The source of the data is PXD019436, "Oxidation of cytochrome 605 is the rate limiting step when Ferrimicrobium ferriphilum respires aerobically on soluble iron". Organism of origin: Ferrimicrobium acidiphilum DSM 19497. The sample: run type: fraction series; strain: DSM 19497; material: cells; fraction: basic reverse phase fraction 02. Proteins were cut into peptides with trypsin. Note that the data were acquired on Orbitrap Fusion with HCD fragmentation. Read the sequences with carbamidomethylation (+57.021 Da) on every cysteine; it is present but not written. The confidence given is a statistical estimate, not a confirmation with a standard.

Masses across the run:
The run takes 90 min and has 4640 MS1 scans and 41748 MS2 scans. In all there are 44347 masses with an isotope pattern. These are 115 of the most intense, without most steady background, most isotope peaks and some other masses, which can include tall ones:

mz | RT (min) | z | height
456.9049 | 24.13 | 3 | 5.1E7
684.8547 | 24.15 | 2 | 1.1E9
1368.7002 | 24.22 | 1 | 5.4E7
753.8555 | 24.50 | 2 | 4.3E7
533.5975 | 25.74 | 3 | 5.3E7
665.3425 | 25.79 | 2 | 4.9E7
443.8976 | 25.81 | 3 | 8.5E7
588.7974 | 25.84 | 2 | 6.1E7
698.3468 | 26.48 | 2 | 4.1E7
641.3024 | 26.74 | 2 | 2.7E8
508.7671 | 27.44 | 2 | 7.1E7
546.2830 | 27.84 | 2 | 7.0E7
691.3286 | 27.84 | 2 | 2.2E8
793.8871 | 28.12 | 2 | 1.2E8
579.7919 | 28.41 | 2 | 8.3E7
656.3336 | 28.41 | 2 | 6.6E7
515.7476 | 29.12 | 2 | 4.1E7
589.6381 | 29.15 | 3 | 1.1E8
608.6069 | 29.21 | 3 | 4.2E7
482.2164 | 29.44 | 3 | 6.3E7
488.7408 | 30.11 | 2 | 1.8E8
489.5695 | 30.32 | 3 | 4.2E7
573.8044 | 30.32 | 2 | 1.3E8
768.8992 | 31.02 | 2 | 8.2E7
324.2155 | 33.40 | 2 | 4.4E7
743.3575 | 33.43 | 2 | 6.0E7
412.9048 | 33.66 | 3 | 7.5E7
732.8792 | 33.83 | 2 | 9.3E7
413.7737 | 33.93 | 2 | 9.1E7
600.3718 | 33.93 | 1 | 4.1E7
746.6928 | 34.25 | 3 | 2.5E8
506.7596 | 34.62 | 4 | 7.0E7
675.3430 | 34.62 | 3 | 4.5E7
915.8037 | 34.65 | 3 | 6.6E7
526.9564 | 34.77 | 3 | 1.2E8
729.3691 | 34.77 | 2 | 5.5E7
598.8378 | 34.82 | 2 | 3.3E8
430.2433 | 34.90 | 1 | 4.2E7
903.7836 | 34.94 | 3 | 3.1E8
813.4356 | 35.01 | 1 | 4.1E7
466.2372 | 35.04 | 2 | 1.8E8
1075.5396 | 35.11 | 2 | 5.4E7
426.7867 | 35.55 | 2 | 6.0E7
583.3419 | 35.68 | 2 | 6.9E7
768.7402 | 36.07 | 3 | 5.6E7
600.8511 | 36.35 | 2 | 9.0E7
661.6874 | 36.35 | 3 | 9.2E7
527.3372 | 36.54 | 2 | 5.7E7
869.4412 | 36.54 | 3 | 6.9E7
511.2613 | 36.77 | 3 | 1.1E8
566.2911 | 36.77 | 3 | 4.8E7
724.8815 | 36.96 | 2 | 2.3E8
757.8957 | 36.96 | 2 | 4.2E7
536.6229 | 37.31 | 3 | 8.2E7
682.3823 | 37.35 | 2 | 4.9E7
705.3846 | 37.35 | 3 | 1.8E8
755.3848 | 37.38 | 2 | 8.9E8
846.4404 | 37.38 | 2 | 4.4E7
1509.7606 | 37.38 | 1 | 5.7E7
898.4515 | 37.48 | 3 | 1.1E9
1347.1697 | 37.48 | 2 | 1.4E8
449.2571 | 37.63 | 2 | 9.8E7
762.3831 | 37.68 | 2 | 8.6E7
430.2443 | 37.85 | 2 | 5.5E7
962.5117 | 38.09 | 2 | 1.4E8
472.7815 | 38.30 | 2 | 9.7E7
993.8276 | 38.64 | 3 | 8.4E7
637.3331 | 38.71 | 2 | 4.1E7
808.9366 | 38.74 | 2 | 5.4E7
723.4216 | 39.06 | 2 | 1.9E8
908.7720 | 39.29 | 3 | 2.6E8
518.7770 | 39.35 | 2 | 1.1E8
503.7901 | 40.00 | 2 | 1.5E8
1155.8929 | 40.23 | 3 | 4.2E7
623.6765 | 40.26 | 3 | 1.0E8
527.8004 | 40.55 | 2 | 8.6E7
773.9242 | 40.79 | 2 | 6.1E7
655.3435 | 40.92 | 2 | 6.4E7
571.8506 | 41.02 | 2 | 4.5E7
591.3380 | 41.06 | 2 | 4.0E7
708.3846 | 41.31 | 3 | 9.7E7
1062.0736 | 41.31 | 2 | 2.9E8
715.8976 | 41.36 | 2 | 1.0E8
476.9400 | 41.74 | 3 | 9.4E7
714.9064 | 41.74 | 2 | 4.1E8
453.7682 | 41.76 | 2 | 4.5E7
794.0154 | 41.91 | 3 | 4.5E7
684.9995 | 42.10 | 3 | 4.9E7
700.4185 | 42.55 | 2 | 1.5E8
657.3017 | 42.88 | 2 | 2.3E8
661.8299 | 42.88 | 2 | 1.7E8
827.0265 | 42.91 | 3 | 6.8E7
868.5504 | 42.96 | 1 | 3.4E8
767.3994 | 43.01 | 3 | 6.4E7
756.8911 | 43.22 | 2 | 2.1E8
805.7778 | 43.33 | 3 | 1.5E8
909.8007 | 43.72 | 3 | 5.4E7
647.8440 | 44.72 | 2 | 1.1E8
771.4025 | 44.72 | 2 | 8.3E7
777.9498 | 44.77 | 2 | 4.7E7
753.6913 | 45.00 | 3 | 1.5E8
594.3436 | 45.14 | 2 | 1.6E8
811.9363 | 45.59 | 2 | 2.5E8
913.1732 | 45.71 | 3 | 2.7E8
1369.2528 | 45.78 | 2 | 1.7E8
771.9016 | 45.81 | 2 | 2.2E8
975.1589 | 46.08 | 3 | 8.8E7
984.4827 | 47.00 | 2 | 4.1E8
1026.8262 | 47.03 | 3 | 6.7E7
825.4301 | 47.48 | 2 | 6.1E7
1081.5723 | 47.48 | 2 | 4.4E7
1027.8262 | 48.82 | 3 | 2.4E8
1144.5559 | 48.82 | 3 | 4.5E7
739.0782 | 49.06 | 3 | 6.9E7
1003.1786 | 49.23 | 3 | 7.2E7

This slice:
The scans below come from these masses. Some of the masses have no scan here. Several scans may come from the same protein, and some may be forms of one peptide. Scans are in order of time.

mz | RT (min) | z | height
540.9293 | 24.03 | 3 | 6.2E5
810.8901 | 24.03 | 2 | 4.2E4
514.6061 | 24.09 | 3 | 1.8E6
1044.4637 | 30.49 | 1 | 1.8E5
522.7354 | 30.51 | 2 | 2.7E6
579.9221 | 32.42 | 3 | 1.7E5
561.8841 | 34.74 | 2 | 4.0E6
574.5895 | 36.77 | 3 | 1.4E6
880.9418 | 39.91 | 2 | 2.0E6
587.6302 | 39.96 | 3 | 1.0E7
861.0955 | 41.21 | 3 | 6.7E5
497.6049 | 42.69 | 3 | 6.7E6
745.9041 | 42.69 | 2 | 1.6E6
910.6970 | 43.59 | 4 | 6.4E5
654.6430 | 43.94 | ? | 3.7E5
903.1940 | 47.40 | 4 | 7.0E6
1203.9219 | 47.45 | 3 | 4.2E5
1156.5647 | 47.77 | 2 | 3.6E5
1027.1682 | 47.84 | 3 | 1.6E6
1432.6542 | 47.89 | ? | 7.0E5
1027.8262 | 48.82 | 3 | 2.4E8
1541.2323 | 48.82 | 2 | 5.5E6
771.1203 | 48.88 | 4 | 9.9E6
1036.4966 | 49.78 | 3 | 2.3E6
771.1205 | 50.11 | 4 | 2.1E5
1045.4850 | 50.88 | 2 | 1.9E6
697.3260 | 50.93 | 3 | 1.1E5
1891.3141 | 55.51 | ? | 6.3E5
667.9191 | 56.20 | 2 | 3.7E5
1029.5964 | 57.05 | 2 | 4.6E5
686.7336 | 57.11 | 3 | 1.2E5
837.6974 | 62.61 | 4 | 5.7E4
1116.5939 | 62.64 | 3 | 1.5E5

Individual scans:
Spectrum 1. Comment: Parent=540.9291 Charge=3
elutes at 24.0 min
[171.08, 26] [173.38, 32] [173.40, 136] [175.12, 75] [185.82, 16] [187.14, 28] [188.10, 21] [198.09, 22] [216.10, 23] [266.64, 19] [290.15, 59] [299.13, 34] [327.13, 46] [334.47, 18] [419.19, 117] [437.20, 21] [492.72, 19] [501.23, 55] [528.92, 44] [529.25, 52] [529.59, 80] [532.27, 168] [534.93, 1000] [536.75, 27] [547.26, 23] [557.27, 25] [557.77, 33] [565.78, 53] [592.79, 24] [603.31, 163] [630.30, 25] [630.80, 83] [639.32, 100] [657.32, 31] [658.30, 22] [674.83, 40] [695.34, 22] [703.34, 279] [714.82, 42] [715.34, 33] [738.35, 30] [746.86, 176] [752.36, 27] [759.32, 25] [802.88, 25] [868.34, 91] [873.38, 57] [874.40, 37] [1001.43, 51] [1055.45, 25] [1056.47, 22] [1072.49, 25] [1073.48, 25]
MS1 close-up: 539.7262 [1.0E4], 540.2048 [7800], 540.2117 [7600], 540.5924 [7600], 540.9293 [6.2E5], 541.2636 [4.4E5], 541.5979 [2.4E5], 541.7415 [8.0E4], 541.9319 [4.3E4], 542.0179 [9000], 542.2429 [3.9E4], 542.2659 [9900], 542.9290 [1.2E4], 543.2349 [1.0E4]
Fragment annotation:
  175.12 y1
  290.15 y2
  419.19 y3
  532.27 y4
  266.64 y4^2
  603.31 y5
  565.78 y9^2
  639.32 y10^2
  674.83 y11^2
  703.34 y12^2
  746.86 y13^2
  216.10 b2
  557.27 y9-17^2
  630.80 y10-17^2
  738.35 y13-17^2
  198.09 b2-18
  327.13 b4-17
  630.30 b6-17
  873.38 b8-17
  1001.43 b9-17
  501.23 b9-17^2
  536.75 b10-17^2
  592.79 b11-18^2
  657.32 b12-18^2
  714.82 b13-18^2
  188.10 a2
  534.93 prec-18^3
  547.26 internal FREN
  557.77 y9-17^2 13C
Best candidate: QSGAFRENQAIEDR
Conf.: very strong
Source protein: Large ribosomal subunit assembly factor BipA (typA, A0A0D8FY38)

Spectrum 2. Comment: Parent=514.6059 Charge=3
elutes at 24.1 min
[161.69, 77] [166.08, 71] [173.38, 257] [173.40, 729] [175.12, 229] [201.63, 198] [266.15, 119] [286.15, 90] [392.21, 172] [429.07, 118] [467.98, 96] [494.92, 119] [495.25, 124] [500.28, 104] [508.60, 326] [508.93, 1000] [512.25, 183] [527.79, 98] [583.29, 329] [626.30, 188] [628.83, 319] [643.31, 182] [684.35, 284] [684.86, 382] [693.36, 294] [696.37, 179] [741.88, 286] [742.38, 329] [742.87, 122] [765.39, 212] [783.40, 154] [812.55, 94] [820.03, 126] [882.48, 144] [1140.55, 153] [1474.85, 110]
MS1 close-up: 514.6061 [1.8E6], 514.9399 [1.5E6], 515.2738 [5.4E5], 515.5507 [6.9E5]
Fragment annotation:
  175.12 y1
  201.63 y3^2
  266.15 y4^2
  628.83 y11^2
  693.36 y12^2
  286.15 b2
  512.25 b4
  583.29 b5
  696.37 b6
  783.40 b7
  392.21 b7^2
  882.48 b8
  1140.55 b10
  684.35 b12^2
  643.31 y5-17
  742.38 y6-17
  765.39 b7-18
  508.60 prec-18^3
  508.93 prec-17^3
  684.86 b12^2 13C
Best candidate: REPEALSVEEARR
Conf.: very strong
Source protein: Putative prophage phiRv2 integrase (FEAC_15210, A0A0D8FUX6)

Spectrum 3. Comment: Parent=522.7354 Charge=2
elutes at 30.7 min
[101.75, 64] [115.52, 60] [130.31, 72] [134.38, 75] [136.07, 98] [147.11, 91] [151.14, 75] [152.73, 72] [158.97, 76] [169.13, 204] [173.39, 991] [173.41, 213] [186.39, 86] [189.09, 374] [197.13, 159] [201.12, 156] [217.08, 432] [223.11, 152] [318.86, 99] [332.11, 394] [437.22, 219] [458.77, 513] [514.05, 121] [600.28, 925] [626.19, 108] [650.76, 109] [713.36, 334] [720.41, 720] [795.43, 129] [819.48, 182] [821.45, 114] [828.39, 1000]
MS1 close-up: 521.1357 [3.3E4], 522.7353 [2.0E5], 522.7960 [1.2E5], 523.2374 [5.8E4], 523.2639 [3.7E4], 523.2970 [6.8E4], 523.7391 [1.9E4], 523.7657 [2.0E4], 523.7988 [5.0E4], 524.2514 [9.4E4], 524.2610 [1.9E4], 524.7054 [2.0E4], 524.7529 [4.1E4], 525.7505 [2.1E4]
Fragment annotation:
  437.22 y3
  600.28 y4
  713.36 y5
  828.39 y6
  217.08 b2
  332.11 b3
  189.09 a2
  136.07 Imm-Y
Best candidate: SEDIYFDR
Conf.: very strong
Source protein: Nucleotidyl transferase AbiEii toxin, Type IV TA system (FEAC_07680, A0A0D8FWN1)

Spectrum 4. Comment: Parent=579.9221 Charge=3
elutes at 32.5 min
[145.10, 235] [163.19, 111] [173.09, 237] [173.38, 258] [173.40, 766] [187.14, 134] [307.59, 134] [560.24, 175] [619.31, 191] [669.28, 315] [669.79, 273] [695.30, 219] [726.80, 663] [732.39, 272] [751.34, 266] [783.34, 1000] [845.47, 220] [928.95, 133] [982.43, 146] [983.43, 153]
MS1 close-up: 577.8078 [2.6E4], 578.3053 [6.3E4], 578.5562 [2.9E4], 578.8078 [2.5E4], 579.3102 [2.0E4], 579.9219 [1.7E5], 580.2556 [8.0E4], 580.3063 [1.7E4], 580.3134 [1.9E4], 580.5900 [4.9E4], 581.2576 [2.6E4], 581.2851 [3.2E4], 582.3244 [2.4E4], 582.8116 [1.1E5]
Fragment annotation:
  982.43 y8
  560.24 y9^2
  669.28 y11^2
  726.80 y12^2
  783.34 y13^2
  173.09 b2
  751.34 y13-64^2
  145.10 a2
  983.43 y8 13C
Best candidate: ATLDSMHQM[Oxidation]ASGWMR
Conf.: weak
Other candidates: ATLDSMHQMASGWM[Oxidation]R (very weak)
Source protein: Large ribosomal subunit assembly factor BipA (typA, A0A0D8FY38)

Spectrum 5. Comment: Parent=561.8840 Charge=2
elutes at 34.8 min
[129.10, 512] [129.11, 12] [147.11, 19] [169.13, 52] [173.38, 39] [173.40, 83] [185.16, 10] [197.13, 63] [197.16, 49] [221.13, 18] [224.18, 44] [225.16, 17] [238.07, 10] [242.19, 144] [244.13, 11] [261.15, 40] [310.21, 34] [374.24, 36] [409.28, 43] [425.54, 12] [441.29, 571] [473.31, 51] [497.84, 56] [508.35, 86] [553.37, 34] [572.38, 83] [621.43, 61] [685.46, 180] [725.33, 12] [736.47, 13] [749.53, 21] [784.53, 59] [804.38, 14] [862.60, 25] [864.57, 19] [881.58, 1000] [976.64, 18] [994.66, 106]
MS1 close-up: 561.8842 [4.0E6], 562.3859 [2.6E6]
Fragment annotation:
  147.11 y1
  261.15 y2
  374.24 y3
  473.31 y4
  572.38 y5
  685.46 y6
  784.53 y7
  881.58 y8
  441.29 y8^2
  994.66 y9
  497.84 y9^2
  242.19 b2
  749.53 b7
  862.60 b8
  129.10 y1-18
  244.13 y2-17
  224.18 b2-18
  225.16 b2-17
  553.37 prec-17^2
  169.13 internal PV-28
  197.13 internal PV
  310.21 internal LPV
  409.28 internal PVIV
  508.35 internal PVIVV
  621.43 internal PVIVVI
Best candidate: KLPVIVVINK
Conf.: very strong
Source protein: Large ribosomal subunit assembly factor BipA (typA, A0A0D8FY38)

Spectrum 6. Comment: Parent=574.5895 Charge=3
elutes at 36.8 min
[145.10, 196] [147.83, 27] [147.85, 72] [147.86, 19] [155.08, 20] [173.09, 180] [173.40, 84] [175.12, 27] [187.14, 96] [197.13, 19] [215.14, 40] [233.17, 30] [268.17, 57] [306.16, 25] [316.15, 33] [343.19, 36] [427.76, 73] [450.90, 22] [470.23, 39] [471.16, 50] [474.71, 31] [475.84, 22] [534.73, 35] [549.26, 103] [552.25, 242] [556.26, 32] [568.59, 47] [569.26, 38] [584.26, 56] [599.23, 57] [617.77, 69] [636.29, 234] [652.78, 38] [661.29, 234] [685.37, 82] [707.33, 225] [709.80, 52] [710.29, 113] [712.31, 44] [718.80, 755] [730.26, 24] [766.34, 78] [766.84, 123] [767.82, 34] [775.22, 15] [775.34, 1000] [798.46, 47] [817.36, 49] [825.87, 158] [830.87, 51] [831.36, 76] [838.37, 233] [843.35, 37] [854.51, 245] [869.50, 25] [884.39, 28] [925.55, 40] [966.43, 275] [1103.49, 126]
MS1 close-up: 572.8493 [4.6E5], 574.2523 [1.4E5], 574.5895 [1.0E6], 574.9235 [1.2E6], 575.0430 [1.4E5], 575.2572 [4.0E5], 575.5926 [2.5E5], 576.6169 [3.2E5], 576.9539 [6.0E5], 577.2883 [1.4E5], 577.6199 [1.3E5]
Fragment annotation:
  175.12 y1
  306.16 y2
  549.26 y4
  636.29 y5
  707.33 y6
  838.37 y7
  966.43 y8
  1103.49 y9
  552.25 y9^2
  617.77 y10^2
  661.29 y11^2
  718.80 y12^2
  775.34 y13^2
  825.87 y14^2
  173.09 b2
  884.39 b8
  652.78 y11-17^2
  709.80 y12-18^2
  710.29 y12-17^2
  766.34 y13-18^2
  766.84 y13-17^2
  817.36 y14-17^2
  155.08 b2-18
  268.17 b3-18
  470.23 b5-18
  145.10 a2
  568.59 prec-18^3
  187.14 internal TL-28
  197.13 internal TL-18
  215.14 internal TL
  316.15 internal LDS
Best candidate: ATLDSMHQMASGWMR
Conf.: very strong
Source protein: Large ribosomal subunit assembly factor BipA (typA, A0A0D8FY38)

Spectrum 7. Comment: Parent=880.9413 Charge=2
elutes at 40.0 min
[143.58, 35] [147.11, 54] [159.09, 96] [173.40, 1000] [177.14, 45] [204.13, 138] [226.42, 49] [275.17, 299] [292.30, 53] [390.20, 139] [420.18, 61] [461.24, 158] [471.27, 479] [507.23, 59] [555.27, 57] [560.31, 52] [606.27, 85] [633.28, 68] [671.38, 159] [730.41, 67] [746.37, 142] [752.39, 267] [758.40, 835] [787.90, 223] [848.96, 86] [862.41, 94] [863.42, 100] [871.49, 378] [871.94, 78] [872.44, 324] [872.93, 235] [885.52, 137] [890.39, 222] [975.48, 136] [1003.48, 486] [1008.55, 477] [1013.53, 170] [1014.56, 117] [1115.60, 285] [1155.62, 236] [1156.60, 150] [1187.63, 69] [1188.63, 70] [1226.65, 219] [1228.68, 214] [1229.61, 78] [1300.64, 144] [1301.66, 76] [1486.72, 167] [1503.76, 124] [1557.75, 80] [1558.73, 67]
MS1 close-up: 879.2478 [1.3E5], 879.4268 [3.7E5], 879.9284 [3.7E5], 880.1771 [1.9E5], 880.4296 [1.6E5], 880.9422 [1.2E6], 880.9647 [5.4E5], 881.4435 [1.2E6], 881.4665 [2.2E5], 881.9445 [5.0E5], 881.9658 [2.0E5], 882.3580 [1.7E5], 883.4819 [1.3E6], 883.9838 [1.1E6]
Fragment annotation:
  147.11 y1
  204.13 y2
  275.17 y3
  390.20 y4
  461.24 y5
  560.31 y6
  758.40 y8
  871.49 y9
  1008.55 y10
  1155.62 y11
  1226.65 y12
  1503.76 y15
  752.39 y15^2
  787.90 y16^2
  606.27 b6
  890.39 b8
  1003.48 b9
  1300.64 b12
  1486.72 b14
  1557.75 b15
  975.48 a9
  871.94 prec-18^2
  872.44 prec-17^2
  555.27 internal PTVADA
  159.09 Imm-W
Best candidate: WAGGYAFHLPTVADAGK
Conf.: very strong
Source protein: Uncharacterized protein (FEAC_09450, A0A0D8FVC6)

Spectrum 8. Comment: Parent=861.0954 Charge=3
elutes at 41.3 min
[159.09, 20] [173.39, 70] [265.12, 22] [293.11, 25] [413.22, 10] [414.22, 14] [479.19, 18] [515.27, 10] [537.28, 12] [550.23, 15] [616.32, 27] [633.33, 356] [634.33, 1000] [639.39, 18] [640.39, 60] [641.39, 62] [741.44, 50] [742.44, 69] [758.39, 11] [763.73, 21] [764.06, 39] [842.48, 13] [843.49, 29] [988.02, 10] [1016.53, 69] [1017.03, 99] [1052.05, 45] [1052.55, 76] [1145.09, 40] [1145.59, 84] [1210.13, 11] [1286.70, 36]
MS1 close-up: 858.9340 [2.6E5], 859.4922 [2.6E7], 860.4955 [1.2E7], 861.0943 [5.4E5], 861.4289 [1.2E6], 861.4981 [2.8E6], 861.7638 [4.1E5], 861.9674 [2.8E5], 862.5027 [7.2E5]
Fragment annotation:
  1286.70 y13
  988.02 y19^2
  1016.53 y20^2
  1052.05 y21^2
  1145.09 y22^2
  763.73 y22^3
  293.11 b2
  479.19 b3
  550.23 b4
  265.12 a2
  159.09 Imm-W
  764.06 y22^3 13C
  1017.03 y20^2 13C
  1052.55 y21^2 13C
  1145.59 y22^2 13C
Best candidate: YEWAGGYAFHLPTVADAGKIEASK
Conf.: weak
Source protein: Uncharacterized protein (FEAC_09450, A0A0D8FVC6), if the peptide is right

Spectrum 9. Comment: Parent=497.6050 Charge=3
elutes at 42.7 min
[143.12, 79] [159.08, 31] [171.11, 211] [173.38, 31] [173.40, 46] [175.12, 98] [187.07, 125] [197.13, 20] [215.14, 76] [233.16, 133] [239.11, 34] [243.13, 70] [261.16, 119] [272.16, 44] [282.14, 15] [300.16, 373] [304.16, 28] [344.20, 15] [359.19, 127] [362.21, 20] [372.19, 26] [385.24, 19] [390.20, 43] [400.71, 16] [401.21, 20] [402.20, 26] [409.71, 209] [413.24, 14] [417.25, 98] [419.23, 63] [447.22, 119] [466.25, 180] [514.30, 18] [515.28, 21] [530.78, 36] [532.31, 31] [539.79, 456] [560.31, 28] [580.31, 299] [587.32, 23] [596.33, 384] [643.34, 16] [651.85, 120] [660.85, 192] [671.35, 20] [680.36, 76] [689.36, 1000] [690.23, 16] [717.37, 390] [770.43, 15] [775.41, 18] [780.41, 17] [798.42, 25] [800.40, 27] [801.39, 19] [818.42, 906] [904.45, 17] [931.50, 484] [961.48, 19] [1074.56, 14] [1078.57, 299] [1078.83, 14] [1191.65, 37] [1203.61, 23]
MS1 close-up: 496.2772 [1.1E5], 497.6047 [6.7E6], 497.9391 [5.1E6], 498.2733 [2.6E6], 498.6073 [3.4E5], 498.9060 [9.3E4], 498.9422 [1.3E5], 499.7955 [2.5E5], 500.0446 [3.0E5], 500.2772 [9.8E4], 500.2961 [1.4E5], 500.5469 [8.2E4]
Fragment annotation:
  175.12 y1
  304.16 y2
  417.25 y3
  580.31 y4
  717.37 y5
  359.19 y5^2
  818.42 y6
  409.71 y6^2
  931.50 y7
  466.25 y7^2
  1078.57 y8
  539.79 y8^2
  1191.65 y9
  596.33 y9^2
  660.85 y10^2
  689.36 y11^2
  171.11 b2
  300.16 b3
  413.24 b4
  560.31 b5
  1074.56 b9
  800.40 y6-18
  801.39 y6-17
  400.71 y6-18^2
  530.78 y8-18^2
  587.32 y9-18^2
  651.85 y10-18^2
  680.36 y11-18^2
  282.14 b3-18
  143.12 a2
  272.16 a3
  385.24 a4
  532.31 a5
  159.08 internal GE-28
  187.07 internal GE
  197.13 internal IT-18
  215.14 internal IT
  233.16 internal LF-28
  239.11 internal TH
  243.13 internal EL
  261.16 internal LF
  344.20 internal FIT-18
  362.21 internal FIT
  372.19 internal ELF-18
  390.20 internal ELF
  447.22 internal GELF
Best candidate: LGELFITHYLER
Conf.: very strong
Source protein: Large ribosomal subunit assembly factor BipA (typA, A0A0D8FY38)

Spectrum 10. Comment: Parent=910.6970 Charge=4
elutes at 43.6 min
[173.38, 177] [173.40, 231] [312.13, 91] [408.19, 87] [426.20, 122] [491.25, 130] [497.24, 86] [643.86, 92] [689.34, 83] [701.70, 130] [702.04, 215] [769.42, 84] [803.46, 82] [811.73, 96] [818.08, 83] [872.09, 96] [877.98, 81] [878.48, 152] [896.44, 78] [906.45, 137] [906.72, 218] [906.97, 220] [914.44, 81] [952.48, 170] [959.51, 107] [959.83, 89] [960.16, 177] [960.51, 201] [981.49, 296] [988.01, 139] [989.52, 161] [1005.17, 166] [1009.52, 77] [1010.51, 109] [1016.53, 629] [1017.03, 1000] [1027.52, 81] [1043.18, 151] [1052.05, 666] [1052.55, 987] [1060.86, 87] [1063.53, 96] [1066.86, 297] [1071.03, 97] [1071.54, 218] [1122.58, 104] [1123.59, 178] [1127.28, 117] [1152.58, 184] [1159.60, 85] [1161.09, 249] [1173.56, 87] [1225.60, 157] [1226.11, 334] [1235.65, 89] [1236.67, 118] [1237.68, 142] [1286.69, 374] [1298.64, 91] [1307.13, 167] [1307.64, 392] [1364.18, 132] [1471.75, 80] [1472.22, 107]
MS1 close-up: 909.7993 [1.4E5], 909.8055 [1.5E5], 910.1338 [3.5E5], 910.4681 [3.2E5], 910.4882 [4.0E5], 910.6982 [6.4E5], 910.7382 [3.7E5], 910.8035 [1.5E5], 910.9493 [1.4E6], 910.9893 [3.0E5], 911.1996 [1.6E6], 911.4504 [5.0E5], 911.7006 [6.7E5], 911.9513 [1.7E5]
Fragment annotation:
  803.46 y8
  989.52 y10
  1286.69 y13
  643.86 y13^2
  877.98 y17^2
  959.51 y18^2
  988.01 y19^2
  1016.53 y20^2
  1052.05 y21^2
  701.70 y21^3
  1161.09 y22^2
  1225.60 y23^2
  1307.13 y24^2
  914.44 b11
  1027.52 b12
  1152.58 y22-17^2
  1298.64 y24-17^2
  312.13 b4-18
  426.20 b5-17
  497.24 b6-17
  1009.52 b12-18
  1010.51 b12-17
  1173.56 b13-17
  906.45 prec-17^4
  702.04 y21^3 13C
  878.48 y17^2 13C
  1017.03 y20^2 13C
  1052.55 y21^2 13C
  1226.11 y23^2 13C
  1307.64 y24^2 13C
Best candidate: ANGSIANASGALYEW[Dioxidation]AGGYAFHLPTVADAGKIEASK
Conf.: weak
Source protein: Uncharacterized protein (FEAC_09450, A0A0D8FVC6), if the peptide is right

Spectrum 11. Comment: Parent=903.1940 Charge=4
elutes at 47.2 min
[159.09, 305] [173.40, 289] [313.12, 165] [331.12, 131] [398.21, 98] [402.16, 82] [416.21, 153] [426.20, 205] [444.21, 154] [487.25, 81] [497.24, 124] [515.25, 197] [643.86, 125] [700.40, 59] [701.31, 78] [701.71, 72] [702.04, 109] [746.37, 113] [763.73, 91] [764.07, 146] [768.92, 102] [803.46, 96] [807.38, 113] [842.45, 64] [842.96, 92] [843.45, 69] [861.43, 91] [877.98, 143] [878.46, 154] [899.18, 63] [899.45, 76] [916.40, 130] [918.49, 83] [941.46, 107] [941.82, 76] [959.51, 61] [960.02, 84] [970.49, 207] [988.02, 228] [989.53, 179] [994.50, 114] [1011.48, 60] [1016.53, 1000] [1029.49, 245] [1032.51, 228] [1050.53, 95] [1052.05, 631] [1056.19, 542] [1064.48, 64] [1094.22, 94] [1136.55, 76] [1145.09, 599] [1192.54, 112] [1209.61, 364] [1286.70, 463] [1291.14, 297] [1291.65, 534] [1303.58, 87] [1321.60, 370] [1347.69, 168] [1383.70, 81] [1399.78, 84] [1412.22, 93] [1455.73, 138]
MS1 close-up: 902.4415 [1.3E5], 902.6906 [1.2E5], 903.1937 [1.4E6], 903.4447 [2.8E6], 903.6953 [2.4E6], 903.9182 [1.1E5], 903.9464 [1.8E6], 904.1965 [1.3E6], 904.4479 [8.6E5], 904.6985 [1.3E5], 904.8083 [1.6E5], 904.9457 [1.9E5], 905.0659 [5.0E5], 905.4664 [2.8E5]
Fragment annotation:
  803.46 y8
  918.49 y9
  989.53 y10
  1286.70 y13
  643.86 y13^2
  1399.78 y14
  700.40 y14^2
  768.92 y15^2
  842.45 y16^2
  877.98 y17^2
  959.51 y18^2
  988.02 y19^2
  1016.53 y20^2
  1052.05 y21^2
  701.71 y21^3
  1145.09 y22^2
  763.73 y22^3
  1209.61 y23^2
  1291.14 y24^2
  1347.69 y25^2
  970.49 y28^3
  1032.51 y30^3
  1056.19 y31^3
  331.12 b4
  444.21 b5
  515.25 b6
  701.31 b8
  916.40 b11
  1029.49 b12
  1192.54 b13
  1321.60 b14
  416.21 y4-18
  313.12 b4-18
  426.20 b5-18
  497.24 b6-18
  1011.48 b12-18
  1303.58 b14-18
  487.25 a6
  159.09 Imm-W
  702.04 y21^3 13C
  764.07 y22^3 13C
  842.96 y16^2 13C
  960.02 y18^2 13C
  1291.65 y24^2 13C
Best candidate: AN[Deamidated]GSIAN[Deamidated]ASGALYEWAGGYAFHLPTVADAGKIEASK
Conf.: strong
Source protein: Uncharacterized protein (FEAC_09450, A0A0D8FVC6)

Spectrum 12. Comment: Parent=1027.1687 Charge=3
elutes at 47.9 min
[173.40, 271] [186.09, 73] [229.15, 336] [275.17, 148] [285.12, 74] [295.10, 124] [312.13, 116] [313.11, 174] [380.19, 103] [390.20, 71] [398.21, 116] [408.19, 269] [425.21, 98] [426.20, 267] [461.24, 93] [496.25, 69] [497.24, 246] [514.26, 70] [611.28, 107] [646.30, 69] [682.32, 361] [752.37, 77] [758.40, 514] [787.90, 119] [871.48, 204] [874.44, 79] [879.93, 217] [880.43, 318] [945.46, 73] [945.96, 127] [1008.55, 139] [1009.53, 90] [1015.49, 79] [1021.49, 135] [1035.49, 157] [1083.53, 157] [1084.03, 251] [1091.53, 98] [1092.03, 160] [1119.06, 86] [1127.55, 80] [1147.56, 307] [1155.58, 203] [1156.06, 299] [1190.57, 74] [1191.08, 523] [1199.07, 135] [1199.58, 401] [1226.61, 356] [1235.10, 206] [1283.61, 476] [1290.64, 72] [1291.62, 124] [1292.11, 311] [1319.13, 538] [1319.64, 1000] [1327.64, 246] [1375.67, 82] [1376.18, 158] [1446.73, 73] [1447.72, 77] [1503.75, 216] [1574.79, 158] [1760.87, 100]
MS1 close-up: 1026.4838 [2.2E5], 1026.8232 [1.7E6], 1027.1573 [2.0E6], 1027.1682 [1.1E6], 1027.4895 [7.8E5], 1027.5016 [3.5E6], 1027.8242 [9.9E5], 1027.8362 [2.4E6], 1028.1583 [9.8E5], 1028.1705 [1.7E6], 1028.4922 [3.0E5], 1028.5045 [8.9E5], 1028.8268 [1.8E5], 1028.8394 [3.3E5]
Relative to scan 7, this peptide measures about 1318.62 Da heavier. Recurring here: that scan's y3, y4, y5, y8, y9, y10, y15 and y16^2.
Fragment annotation:
  275.17 y3
  390.20 y4
  461.24 y5
  758.40 y8
  871.48 y9
  1008.55 y10
  1446.73 y14
  1503.75 y15
  1574.79 y16
  787.90 y16^2
  1760.87 y17
  945.46 y18^2
  1083.53 y20^2
  1119.06 y21^2
  1147.56 y22^2
  1191.08 y23^2
  1226.61 y24^2
  1283.61 y25^2
  1319.13 y26^2
  1375.67 y27^2
  1447.72 y29^2
  186.09 b2
  514.26 b6
  1190.57 b13
  1319.64 b14
  312.13 b4-18
  313.11 b4-17
  425.21 b5-18
  426.20 b5-17
  496.25 b6-18
  497.24 b6-17
  611.28 b7-17
  682.32 b8-17
  1291.62 a14
  1021.49 prec-17^3
  945.96 y18^2 13C
  1084.03 y20^2 13C
  1376.18 y27^2 13C
Best candidate: ANGSIANASGALYEWAGGYAFHLPTVADAGK
Conf.: very strong
Source protein: Uncharacterized protein (FEAC_09450, A0A0D8FVC6)

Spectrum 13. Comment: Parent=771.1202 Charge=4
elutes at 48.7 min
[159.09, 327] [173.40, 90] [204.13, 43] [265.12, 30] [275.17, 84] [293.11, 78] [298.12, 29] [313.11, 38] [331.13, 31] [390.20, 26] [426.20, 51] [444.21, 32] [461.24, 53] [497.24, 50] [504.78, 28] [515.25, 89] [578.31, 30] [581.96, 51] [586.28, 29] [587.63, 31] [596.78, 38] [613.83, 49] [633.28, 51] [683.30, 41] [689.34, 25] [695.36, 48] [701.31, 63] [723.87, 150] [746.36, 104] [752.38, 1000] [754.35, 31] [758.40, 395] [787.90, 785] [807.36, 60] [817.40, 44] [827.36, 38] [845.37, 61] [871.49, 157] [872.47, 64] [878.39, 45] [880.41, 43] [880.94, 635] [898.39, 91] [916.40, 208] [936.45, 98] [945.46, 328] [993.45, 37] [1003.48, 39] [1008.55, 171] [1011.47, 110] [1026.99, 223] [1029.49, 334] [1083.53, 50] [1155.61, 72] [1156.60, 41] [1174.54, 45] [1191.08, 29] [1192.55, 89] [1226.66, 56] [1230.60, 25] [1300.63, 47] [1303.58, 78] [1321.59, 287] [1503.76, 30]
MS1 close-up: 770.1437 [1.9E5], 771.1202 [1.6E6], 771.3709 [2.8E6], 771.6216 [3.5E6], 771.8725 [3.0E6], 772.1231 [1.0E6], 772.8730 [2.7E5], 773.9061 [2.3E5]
Relative to scan 12, the neutral mass is about 1.97 Da heavier. Shared peaks include scan 12's y8, y9, y10, y15, y16^2, y18^2, y20^2 and y23^2. Shifted by that mass: scan 12's b13 to 1192.55, b14 to 1321.59.
Fragment annotation:
  204.13 y2
  275.17 y3
  390.20 y4
  461.24 y5
  758.40 y8
  871.49 y9
  1008.55 y10
  504.78 y10^2
  1155.61 y11
  578.31 y11^2
  1226.66 y12
  613.83 y12^2
  695.36 y13^2
  723.87 y14^2
  1503.76 y15
  752.38 y15^2
  787.90 y16^2
  880.94 y17^2
  587.63 y17^3
  945.46 y18^2
  1026.99 y19^2
  1083.53 y20^2
  1191.08 y23^2
  331.13 b4
  444.21 b5
  515.25 b6
  701.31 b8
  845.37 b10
  916.40 b11
  1029.49 b12
  1192.55 b13
  1321.59 b14
  936.45 y18-18^2
  313.11 b4-18
  426.20 b5-18
  497.24 b6-18
  683.30 b8-18
  898.39 b11-18
  1011.47 b12-18
  1174.54 b13-18
  1303.58 b14-18
  265.12 internal YE-28
  293.11 internal YE
  159.09 Imm-W
Best candidate: AN[Deamidated]GSIAN[Deamidated]ASGALYEWAGGYAFHLPTVADAGK
Conf.: strong
Source protein: Uncharacterized protein (FEAC_09450, A0A0D8FVC6)

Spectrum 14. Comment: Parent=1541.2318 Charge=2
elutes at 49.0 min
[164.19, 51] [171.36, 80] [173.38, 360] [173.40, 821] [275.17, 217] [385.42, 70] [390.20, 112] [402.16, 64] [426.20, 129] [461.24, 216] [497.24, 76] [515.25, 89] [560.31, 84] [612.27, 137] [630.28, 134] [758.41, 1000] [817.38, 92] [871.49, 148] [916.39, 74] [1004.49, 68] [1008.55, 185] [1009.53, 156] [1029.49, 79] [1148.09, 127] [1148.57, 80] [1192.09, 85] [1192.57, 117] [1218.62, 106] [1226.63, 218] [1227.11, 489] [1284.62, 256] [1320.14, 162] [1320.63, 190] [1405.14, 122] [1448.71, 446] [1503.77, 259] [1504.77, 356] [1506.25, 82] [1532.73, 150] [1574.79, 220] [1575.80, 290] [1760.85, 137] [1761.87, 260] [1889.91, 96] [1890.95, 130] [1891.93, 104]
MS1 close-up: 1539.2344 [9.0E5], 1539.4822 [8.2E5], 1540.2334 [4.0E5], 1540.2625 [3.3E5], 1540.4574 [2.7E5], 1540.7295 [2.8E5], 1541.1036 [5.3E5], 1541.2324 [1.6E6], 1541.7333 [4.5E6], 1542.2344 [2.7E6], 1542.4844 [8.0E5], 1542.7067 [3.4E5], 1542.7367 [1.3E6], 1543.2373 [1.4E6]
Same neutral mass as scan 13, at another charge and at about the same time. The peaks in common include scan 13's y3, y4, y5, y8, y9, y10, y12 and y15.
Fragment annotation:
  275.17 y3
  390.20 y4
  461.24 y5
  560.31 y6
  758.41 y8
  871.49 y9
  1008.55 y10
  1226.63 y12
  1503.77 y15
  1574.79 y16
  1760.85 y17
  1889.91 y18
  515.25 b6
  630.28 b7
  916.39 b11
  1029.49 b12
  1192.57 b13
  426.20 b5-18
  497.24 b6-18
  612.27 b7-18
  1532.73 prec-17^2
  1504.77 y15 13C
  1575.80 y16 13C
  1761.87 y17 13C
Best candidate: AN[Deamidated]GSIAN[Deamidated]ASGALYEWAGGYAFHLPTVADAGK
Conf.: strong
Source protein: Uncharacterized protein (FEAC_09450, A0A0D8FVC6)

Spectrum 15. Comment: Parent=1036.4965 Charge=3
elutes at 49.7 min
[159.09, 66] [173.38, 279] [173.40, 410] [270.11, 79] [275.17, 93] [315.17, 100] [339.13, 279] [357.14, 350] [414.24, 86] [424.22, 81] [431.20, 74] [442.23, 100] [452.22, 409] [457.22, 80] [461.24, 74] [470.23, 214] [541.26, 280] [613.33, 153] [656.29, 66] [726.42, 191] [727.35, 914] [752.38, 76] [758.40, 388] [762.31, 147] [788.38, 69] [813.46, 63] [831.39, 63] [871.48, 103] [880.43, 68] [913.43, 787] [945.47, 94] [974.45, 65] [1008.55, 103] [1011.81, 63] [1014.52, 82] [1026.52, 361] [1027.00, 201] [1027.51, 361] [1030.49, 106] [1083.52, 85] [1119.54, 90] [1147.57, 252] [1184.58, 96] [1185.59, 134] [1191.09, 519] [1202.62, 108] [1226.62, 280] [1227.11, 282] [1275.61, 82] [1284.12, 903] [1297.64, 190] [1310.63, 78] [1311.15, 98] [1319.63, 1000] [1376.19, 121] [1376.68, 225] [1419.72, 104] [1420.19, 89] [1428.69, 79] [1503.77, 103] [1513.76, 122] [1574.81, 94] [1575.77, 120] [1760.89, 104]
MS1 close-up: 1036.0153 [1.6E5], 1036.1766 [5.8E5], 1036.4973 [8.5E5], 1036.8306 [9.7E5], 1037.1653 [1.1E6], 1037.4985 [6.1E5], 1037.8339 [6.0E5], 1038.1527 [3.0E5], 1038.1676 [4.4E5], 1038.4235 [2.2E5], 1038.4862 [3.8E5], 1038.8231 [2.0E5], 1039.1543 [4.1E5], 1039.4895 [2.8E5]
Fragment annotation: none
Best candidate: unassigned

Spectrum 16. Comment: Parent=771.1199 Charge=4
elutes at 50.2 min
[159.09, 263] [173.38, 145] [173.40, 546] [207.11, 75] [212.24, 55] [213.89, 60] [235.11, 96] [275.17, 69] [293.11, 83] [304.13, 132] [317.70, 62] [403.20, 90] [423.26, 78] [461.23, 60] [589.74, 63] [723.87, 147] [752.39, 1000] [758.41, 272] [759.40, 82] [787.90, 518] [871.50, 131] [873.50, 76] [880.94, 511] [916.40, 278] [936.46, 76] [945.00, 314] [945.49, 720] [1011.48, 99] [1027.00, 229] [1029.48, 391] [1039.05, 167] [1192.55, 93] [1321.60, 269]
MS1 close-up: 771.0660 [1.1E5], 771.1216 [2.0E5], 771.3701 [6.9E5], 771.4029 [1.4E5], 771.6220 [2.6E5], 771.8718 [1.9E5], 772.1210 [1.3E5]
The same precursor as scan 13. Recurring here: that scan's y5, y8, y9, y14^2, y15^2, y16^2, y17^2 and y19^2.
Fragment annotation:
  275.17 y3
  461.23 y5
  758.41 y8
  871.50 y9
  723.87 y14^2
  752.39 y15^2
  787.90 y16^2
  880.94 y17^2
  1027.00 y19^2
  916.40 b11
  1029.48 b12
  1192.55 b13
  1321.60 b14
  936.46 y18-18^2
  1011.48 b12-18
  207.11 internal YA-28
  235.11 internal YA
  293.11 internal YE
  159.09 Imm-W
Best candidate: AN[Deamidated]GSIAN[Deamidated]ASGALYEWAGGYAFHLPTVADAGK
Conf.: moderate
Source protein: Uncharacterized protein (FEAC_09450, A0A0D8FVC6), if the peptide is right

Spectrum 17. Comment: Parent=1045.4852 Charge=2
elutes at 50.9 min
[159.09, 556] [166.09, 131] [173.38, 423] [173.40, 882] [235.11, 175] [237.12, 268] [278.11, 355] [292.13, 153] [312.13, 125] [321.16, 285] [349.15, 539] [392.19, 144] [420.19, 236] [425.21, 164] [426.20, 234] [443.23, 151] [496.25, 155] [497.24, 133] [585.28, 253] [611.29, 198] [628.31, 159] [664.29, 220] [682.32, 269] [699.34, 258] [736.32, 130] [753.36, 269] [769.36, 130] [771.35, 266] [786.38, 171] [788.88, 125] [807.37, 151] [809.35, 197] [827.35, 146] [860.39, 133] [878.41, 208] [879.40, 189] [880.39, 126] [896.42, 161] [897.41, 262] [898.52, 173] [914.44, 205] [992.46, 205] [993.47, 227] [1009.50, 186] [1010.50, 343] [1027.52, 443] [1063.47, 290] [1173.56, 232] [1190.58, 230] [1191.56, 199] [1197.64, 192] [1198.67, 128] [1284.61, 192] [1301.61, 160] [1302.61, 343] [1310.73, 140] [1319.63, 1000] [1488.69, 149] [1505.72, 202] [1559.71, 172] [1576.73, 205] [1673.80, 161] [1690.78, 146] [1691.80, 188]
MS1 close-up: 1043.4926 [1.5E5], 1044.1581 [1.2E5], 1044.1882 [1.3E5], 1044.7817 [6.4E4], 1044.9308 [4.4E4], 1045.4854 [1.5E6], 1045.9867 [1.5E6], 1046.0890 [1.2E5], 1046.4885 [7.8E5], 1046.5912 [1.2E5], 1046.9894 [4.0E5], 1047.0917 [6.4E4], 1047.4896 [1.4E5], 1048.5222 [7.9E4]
Relative to scan 12, this peptide measures about 989.53 Da lighter. The peaks in common include that scan's b13 and b14. Shifted by that mass: scan 12's y16 to 585.28 (y6 here), y17 to 771.35 (y7 here).
Fragment annotation:
  166.09 y1
  237.12 y2
  585.28 y6
  771.35 y7
  1063.47 y9
  443.23 b5
  628.31 b7
  699.34 b8
  786.38 b9
  914.44 b11
  1027.52 b12
  1190.58 b13
  1319.63 b14
  1505.72 b15
  1576.73 b16
  1690.78 b18
  312.13 b4-18
  425.21 b5-18
  426.20 b5-17
  496.25 b6-18
  497.24 b6-17
  611.29 b7-17
  682.32 b8-17
  769.36 b9-17
  896.42 b11-18
  897.41 b11-17
  1009.50 b12-18
  1010.50 b12-17
  1173.56 b13-17
  1301.61 b14-18
  1302.61 b14-17
  1488.69 b15-17
  1559.71 b16-17
  235.11 internal YA
  278.11 internal GGY
  292.13 internal GYA
  349.15 internal AGGY
  159.09 Imm-W
  1691.80 b18 13C
Best candidate: ANGSIANASGALYEWAGGYAF
Conf.: very strong
Source protein: Uncharacterized protein (FEAC_09450, A0A0D8FVC6)

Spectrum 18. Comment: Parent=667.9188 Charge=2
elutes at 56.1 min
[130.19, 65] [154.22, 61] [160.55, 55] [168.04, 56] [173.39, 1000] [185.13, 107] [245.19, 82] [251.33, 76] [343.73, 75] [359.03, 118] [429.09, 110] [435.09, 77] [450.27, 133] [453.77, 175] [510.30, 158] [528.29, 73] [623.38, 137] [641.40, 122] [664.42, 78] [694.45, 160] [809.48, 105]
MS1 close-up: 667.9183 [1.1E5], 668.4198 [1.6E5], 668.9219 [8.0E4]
Fragment annotation:
  245.19 y2
  694.45 y7
  185.13 b2
  641.40 b6
  809.48 b8
  510.30 b5-18
  623.38 b6-18
  450.27 internal PAPLA
Best candidate: AIIETIPAPLAIL
Conf.: strong
Source protein: Large ribosomal subunit assembly factor BipA (typA, A0A0D8FY38)

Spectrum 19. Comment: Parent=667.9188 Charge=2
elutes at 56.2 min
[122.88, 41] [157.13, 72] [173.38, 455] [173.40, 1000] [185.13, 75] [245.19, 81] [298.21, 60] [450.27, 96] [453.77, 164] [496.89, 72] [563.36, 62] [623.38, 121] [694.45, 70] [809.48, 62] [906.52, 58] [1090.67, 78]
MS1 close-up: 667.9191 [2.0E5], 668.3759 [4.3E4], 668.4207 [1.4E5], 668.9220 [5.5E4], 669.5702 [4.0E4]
The same precursor as scan 18 and at about the same time. Shared peaks include that scan's b2, b8, y2 and y7.
Fragment annotation:
  245.19 y2
  694.45 y7
  185.13 b2
  298.21 b3
  809.48 b8
  906.52 b9
  1090.67 b11
  623.38 b6-18
  157.13 a2
  450.27 internal PAPLA
  563.36 internal PAPLAI
Best candidate: AIIETIPAPLAIL
Conf.: very strong
Source protein: Large ribosomal subunit assembly factor BipA (typA, A0A0D8FY38)

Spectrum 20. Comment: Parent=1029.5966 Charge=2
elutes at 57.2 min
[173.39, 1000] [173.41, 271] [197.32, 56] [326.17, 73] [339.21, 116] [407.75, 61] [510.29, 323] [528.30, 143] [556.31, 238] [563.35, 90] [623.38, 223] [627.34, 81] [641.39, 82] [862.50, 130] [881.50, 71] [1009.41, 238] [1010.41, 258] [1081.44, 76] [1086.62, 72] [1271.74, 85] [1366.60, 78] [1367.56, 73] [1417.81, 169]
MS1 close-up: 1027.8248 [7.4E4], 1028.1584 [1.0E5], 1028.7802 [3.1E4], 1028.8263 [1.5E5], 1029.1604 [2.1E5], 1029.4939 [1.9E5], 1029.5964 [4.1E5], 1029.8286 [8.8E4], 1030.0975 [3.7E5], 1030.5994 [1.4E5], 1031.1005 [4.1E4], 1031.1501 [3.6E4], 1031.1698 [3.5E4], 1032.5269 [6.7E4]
Fragment annotation:
  556.31 y5
  627.34 y6
  1417.81 y14
  528.30 b5
  641.39 b6
  510.29 b5-18
  623.38 b6-18
  339.21 internal PLQ
  563.35 internal PAPLAI
Best candidate: AIIETIPAPLAILDAPLQAQ
Conf.: weak
Source protein: Large ribosomal subunit assembly factor BipA (typA, A0A0D8FY38), if the peptide is right

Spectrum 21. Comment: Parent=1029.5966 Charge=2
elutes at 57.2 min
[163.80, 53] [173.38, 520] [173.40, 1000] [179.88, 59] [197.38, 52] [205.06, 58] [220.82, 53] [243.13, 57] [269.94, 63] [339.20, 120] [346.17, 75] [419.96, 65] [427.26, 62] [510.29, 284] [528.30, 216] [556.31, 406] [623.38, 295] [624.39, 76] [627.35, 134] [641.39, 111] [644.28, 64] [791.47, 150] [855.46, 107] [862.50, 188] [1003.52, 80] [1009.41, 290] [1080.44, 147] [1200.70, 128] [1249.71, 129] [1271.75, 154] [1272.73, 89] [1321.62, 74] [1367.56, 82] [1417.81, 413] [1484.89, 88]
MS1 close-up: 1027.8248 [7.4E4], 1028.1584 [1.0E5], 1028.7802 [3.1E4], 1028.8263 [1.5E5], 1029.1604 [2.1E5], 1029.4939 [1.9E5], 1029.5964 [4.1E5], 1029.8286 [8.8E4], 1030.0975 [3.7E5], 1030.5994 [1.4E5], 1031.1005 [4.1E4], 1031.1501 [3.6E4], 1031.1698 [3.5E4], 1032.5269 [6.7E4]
Fragment annotation:
  346.17 y3
  556.31 y5
  627.35 y6
  855.46 y8
  1249.71 y12
  1417.81 y14
  427.26 b4
  528.30 b5
  641.39 b6
  510.29 b5-18
  623.38 b6-18
  791.47 b8-18
  1484.89 b15-18
  339.20 internal PLQ
Best candidate: AIIETIPAPLAILDAPLQAQ
Conf.: strong
Source protein: Large ribosomal subunit assembly factor BipA (typA, A0A0D8FY38)

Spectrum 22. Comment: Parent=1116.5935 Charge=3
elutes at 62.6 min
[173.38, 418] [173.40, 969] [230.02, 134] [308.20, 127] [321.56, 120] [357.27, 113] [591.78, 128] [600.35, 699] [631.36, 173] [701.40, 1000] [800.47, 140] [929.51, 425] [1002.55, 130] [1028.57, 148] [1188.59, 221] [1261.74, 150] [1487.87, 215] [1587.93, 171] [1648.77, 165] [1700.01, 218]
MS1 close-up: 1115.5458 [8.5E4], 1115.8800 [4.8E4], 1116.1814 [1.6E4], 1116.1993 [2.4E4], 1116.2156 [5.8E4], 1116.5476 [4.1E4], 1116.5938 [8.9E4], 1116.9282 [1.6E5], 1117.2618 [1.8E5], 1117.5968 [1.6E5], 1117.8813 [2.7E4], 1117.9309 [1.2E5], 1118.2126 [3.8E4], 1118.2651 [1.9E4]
Fragment annotation:
  600.35 y5
  701.40 y6
  800.47 y7
  929.51 y8
  1028.57 y9
  1188.59 y10
  1648.77 y14
  1700.01 b16
  308.20 internal PPI
Best candidate: LVPPIPLTLESALELITDDECVEVTPTQVR
Conf.: weak
Source protein: Large ribosomal subunit assembly factor BipA (typA, A0A0D8FY38), if the peptide is right

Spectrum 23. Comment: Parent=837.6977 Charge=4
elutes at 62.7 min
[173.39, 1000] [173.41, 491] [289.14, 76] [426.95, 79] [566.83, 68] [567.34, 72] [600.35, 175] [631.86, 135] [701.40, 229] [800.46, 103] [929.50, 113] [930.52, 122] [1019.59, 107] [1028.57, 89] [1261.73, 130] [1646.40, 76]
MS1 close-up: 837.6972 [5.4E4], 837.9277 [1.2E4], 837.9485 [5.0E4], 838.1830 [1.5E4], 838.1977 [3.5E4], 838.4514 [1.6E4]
Fragment annotation:
  600.35 y5
  701.40 y6
  800.46 y7
  929.50 y8
  1028.57 y9
Best candidate: LVPPIPLTLESALELITDDECVEVTPTQVR
Conf.: weak
Source protein: Large ribosomal subunit assembly factor BipA (typA, A0A0D8FY38), if the peptide is right

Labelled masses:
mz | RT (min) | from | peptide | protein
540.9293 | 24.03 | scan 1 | QSGAFRENQAIEDR | typA
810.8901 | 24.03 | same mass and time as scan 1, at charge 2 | QSGAFRENQAIEDR | typA
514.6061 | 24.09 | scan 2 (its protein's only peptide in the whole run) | REPEALSVEEARR | Putative prophage phiRv2 integrase (A0A0D8FUX6) (rests on one peptide)
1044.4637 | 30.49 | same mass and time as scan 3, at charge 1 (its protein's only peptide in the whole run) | SEDIYFDR | Nucleotidyl transferase AbiEii toxin, Type IV TA system (A0A0D8FWN1) (rests on one peptide)
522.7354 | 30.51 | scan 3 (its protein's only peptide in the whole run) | SEDIYFDR | Nucleotidyl transferase AbiEii toxin, Type IV TA system (A0A0D8FWN1) (rests on one peptide)
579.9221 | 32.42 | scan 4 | ATLDSMHQM[Oxidation]ASGWMR (site uncertain) | typA
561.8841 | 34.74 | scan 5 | KLPVIVVINK | typA
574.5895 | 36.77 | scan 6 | ATLDSMHQMASGWMR | typA
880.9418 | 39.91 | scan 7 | WAGGYAFHLPTVADAGK | Uncharacterized protein (A0A0D8FVC6)
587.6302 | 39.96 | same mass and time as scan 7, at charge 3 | WAGGYAFHLPTVADAGK | Uncharacterized protein (A0A0D8FVC6)
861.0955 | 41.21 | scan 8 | YEWAGGYAFHLPTVADAGKIEASK (uncertain) | Uncharacterized protein (A0A0D8FVC6), if the peptide is right
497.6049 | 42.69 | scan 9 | LGELFITHYLER | typA
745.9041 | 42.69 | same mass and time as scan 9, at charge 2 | LGELFITHYLER | typA
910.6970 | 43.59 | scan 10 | ANGSIANASGALYEW[Dioxidation]AGGYAFHLPTVADAGKIEASK (only a guess) | Uncharacterized protein (A0A0D8FVC6), if the peptide is right
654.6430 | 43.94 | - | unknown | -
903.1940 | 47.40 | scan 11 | AN[Deamidated]GSIAN[Deamidated]ASGALYEWAGGYAFHLPTVADAGKIEASK | Uncharacterized protein (A0A0D8FVC6)
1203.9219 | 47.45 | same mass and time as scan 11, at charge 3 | AN[Deamidated]GSIAN[Deamidated]ASGALYEWAGGYAFHLPTVADAGKIEASK | Uncharacterized protein (A0A0D8FVC6)
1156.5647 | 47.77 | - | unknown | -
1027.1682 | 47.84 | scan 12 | ANGSIANASGALYEWAGGYAFHLPTVADAGK | Uncharacterized protein (A0A0D8FVC6)
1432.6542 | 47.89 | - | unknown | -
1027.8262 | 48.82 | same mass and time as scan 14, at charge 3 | AN[Deamidated]GSIAN[Deamidated]ASGALYEWAGGYAFHLPTVADAGK | Uncharacterized protein (A0A0D8FVC6)
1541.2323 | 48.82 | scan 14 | AN[Deamidated]GSIAN[Deamidated]ASGALYEWAGGYAFHLPTVADAGK | Uncharacterized protein (A0A0D8FVC6)
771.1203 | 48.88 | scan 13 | AN[Deamidated]GSIAN[Deamidated]ASGALYEWAGGYAFHLPTVADAGK | Uncharacterized protein (A0A0D8FVC6)
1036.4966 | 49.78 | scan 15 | unknown | -
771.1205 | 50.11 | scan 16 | AN[Deamidated]GSIAN[Deamidated]ASGALYEWAGGYAFHLPTVADAGK (uncertain) | Uncharacterized protein (A0A0D8FVC6), if the peptide is right
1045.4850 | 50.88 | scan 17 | ANGSIANASGALYEWAGGYAF | Uncharacterized protein (A0A0D8FVC6)
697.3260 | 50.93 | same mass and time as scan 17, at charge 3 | ANGSIANASGALYEWAGGYAF | Uncharacterized protein (A0A0D8FVC6)
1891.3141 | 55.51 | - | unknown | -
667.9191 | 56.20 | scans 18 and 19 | AIIETIPAPLAIL | typA
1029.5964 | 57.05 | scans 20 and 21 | AIIETIPAPLAILDAPLQAQ | typA
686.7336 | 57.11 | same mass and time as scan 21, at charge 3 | AIIETIPAPLAILDAPLQAQ | typA
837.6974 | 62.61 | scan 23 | LVPPIPLTLESALELITDDECVEVTPTQVR (uncertain) | typA, if the peptide is right
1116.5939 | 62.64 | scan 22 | LVPPIPLTLESALELITDDECVEVTPTQVR (uncertain) | typA, if the peptide is right

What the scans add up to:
- Scans 1, 4, 5, 6, 9, 18, 19 and 21: 6 peptides of Large ribosomal subunit assembly factor BipA (typA, A0A0D8FY38). These scans cover residues 28-41, 120-129, 189-208, 251-262 and 424-438 of its 606 residues. Scans 20, 22 and 23 may belong here too.
- Scans 7, 11, 12, 13, 14 and 17: 4 peptides of Uncharacterized protein (FEAC_09450, A0A0D8FVC6). These scans cover residues 639-674 of its 888 residues. Scans 8, 10 and 16 may belong here too.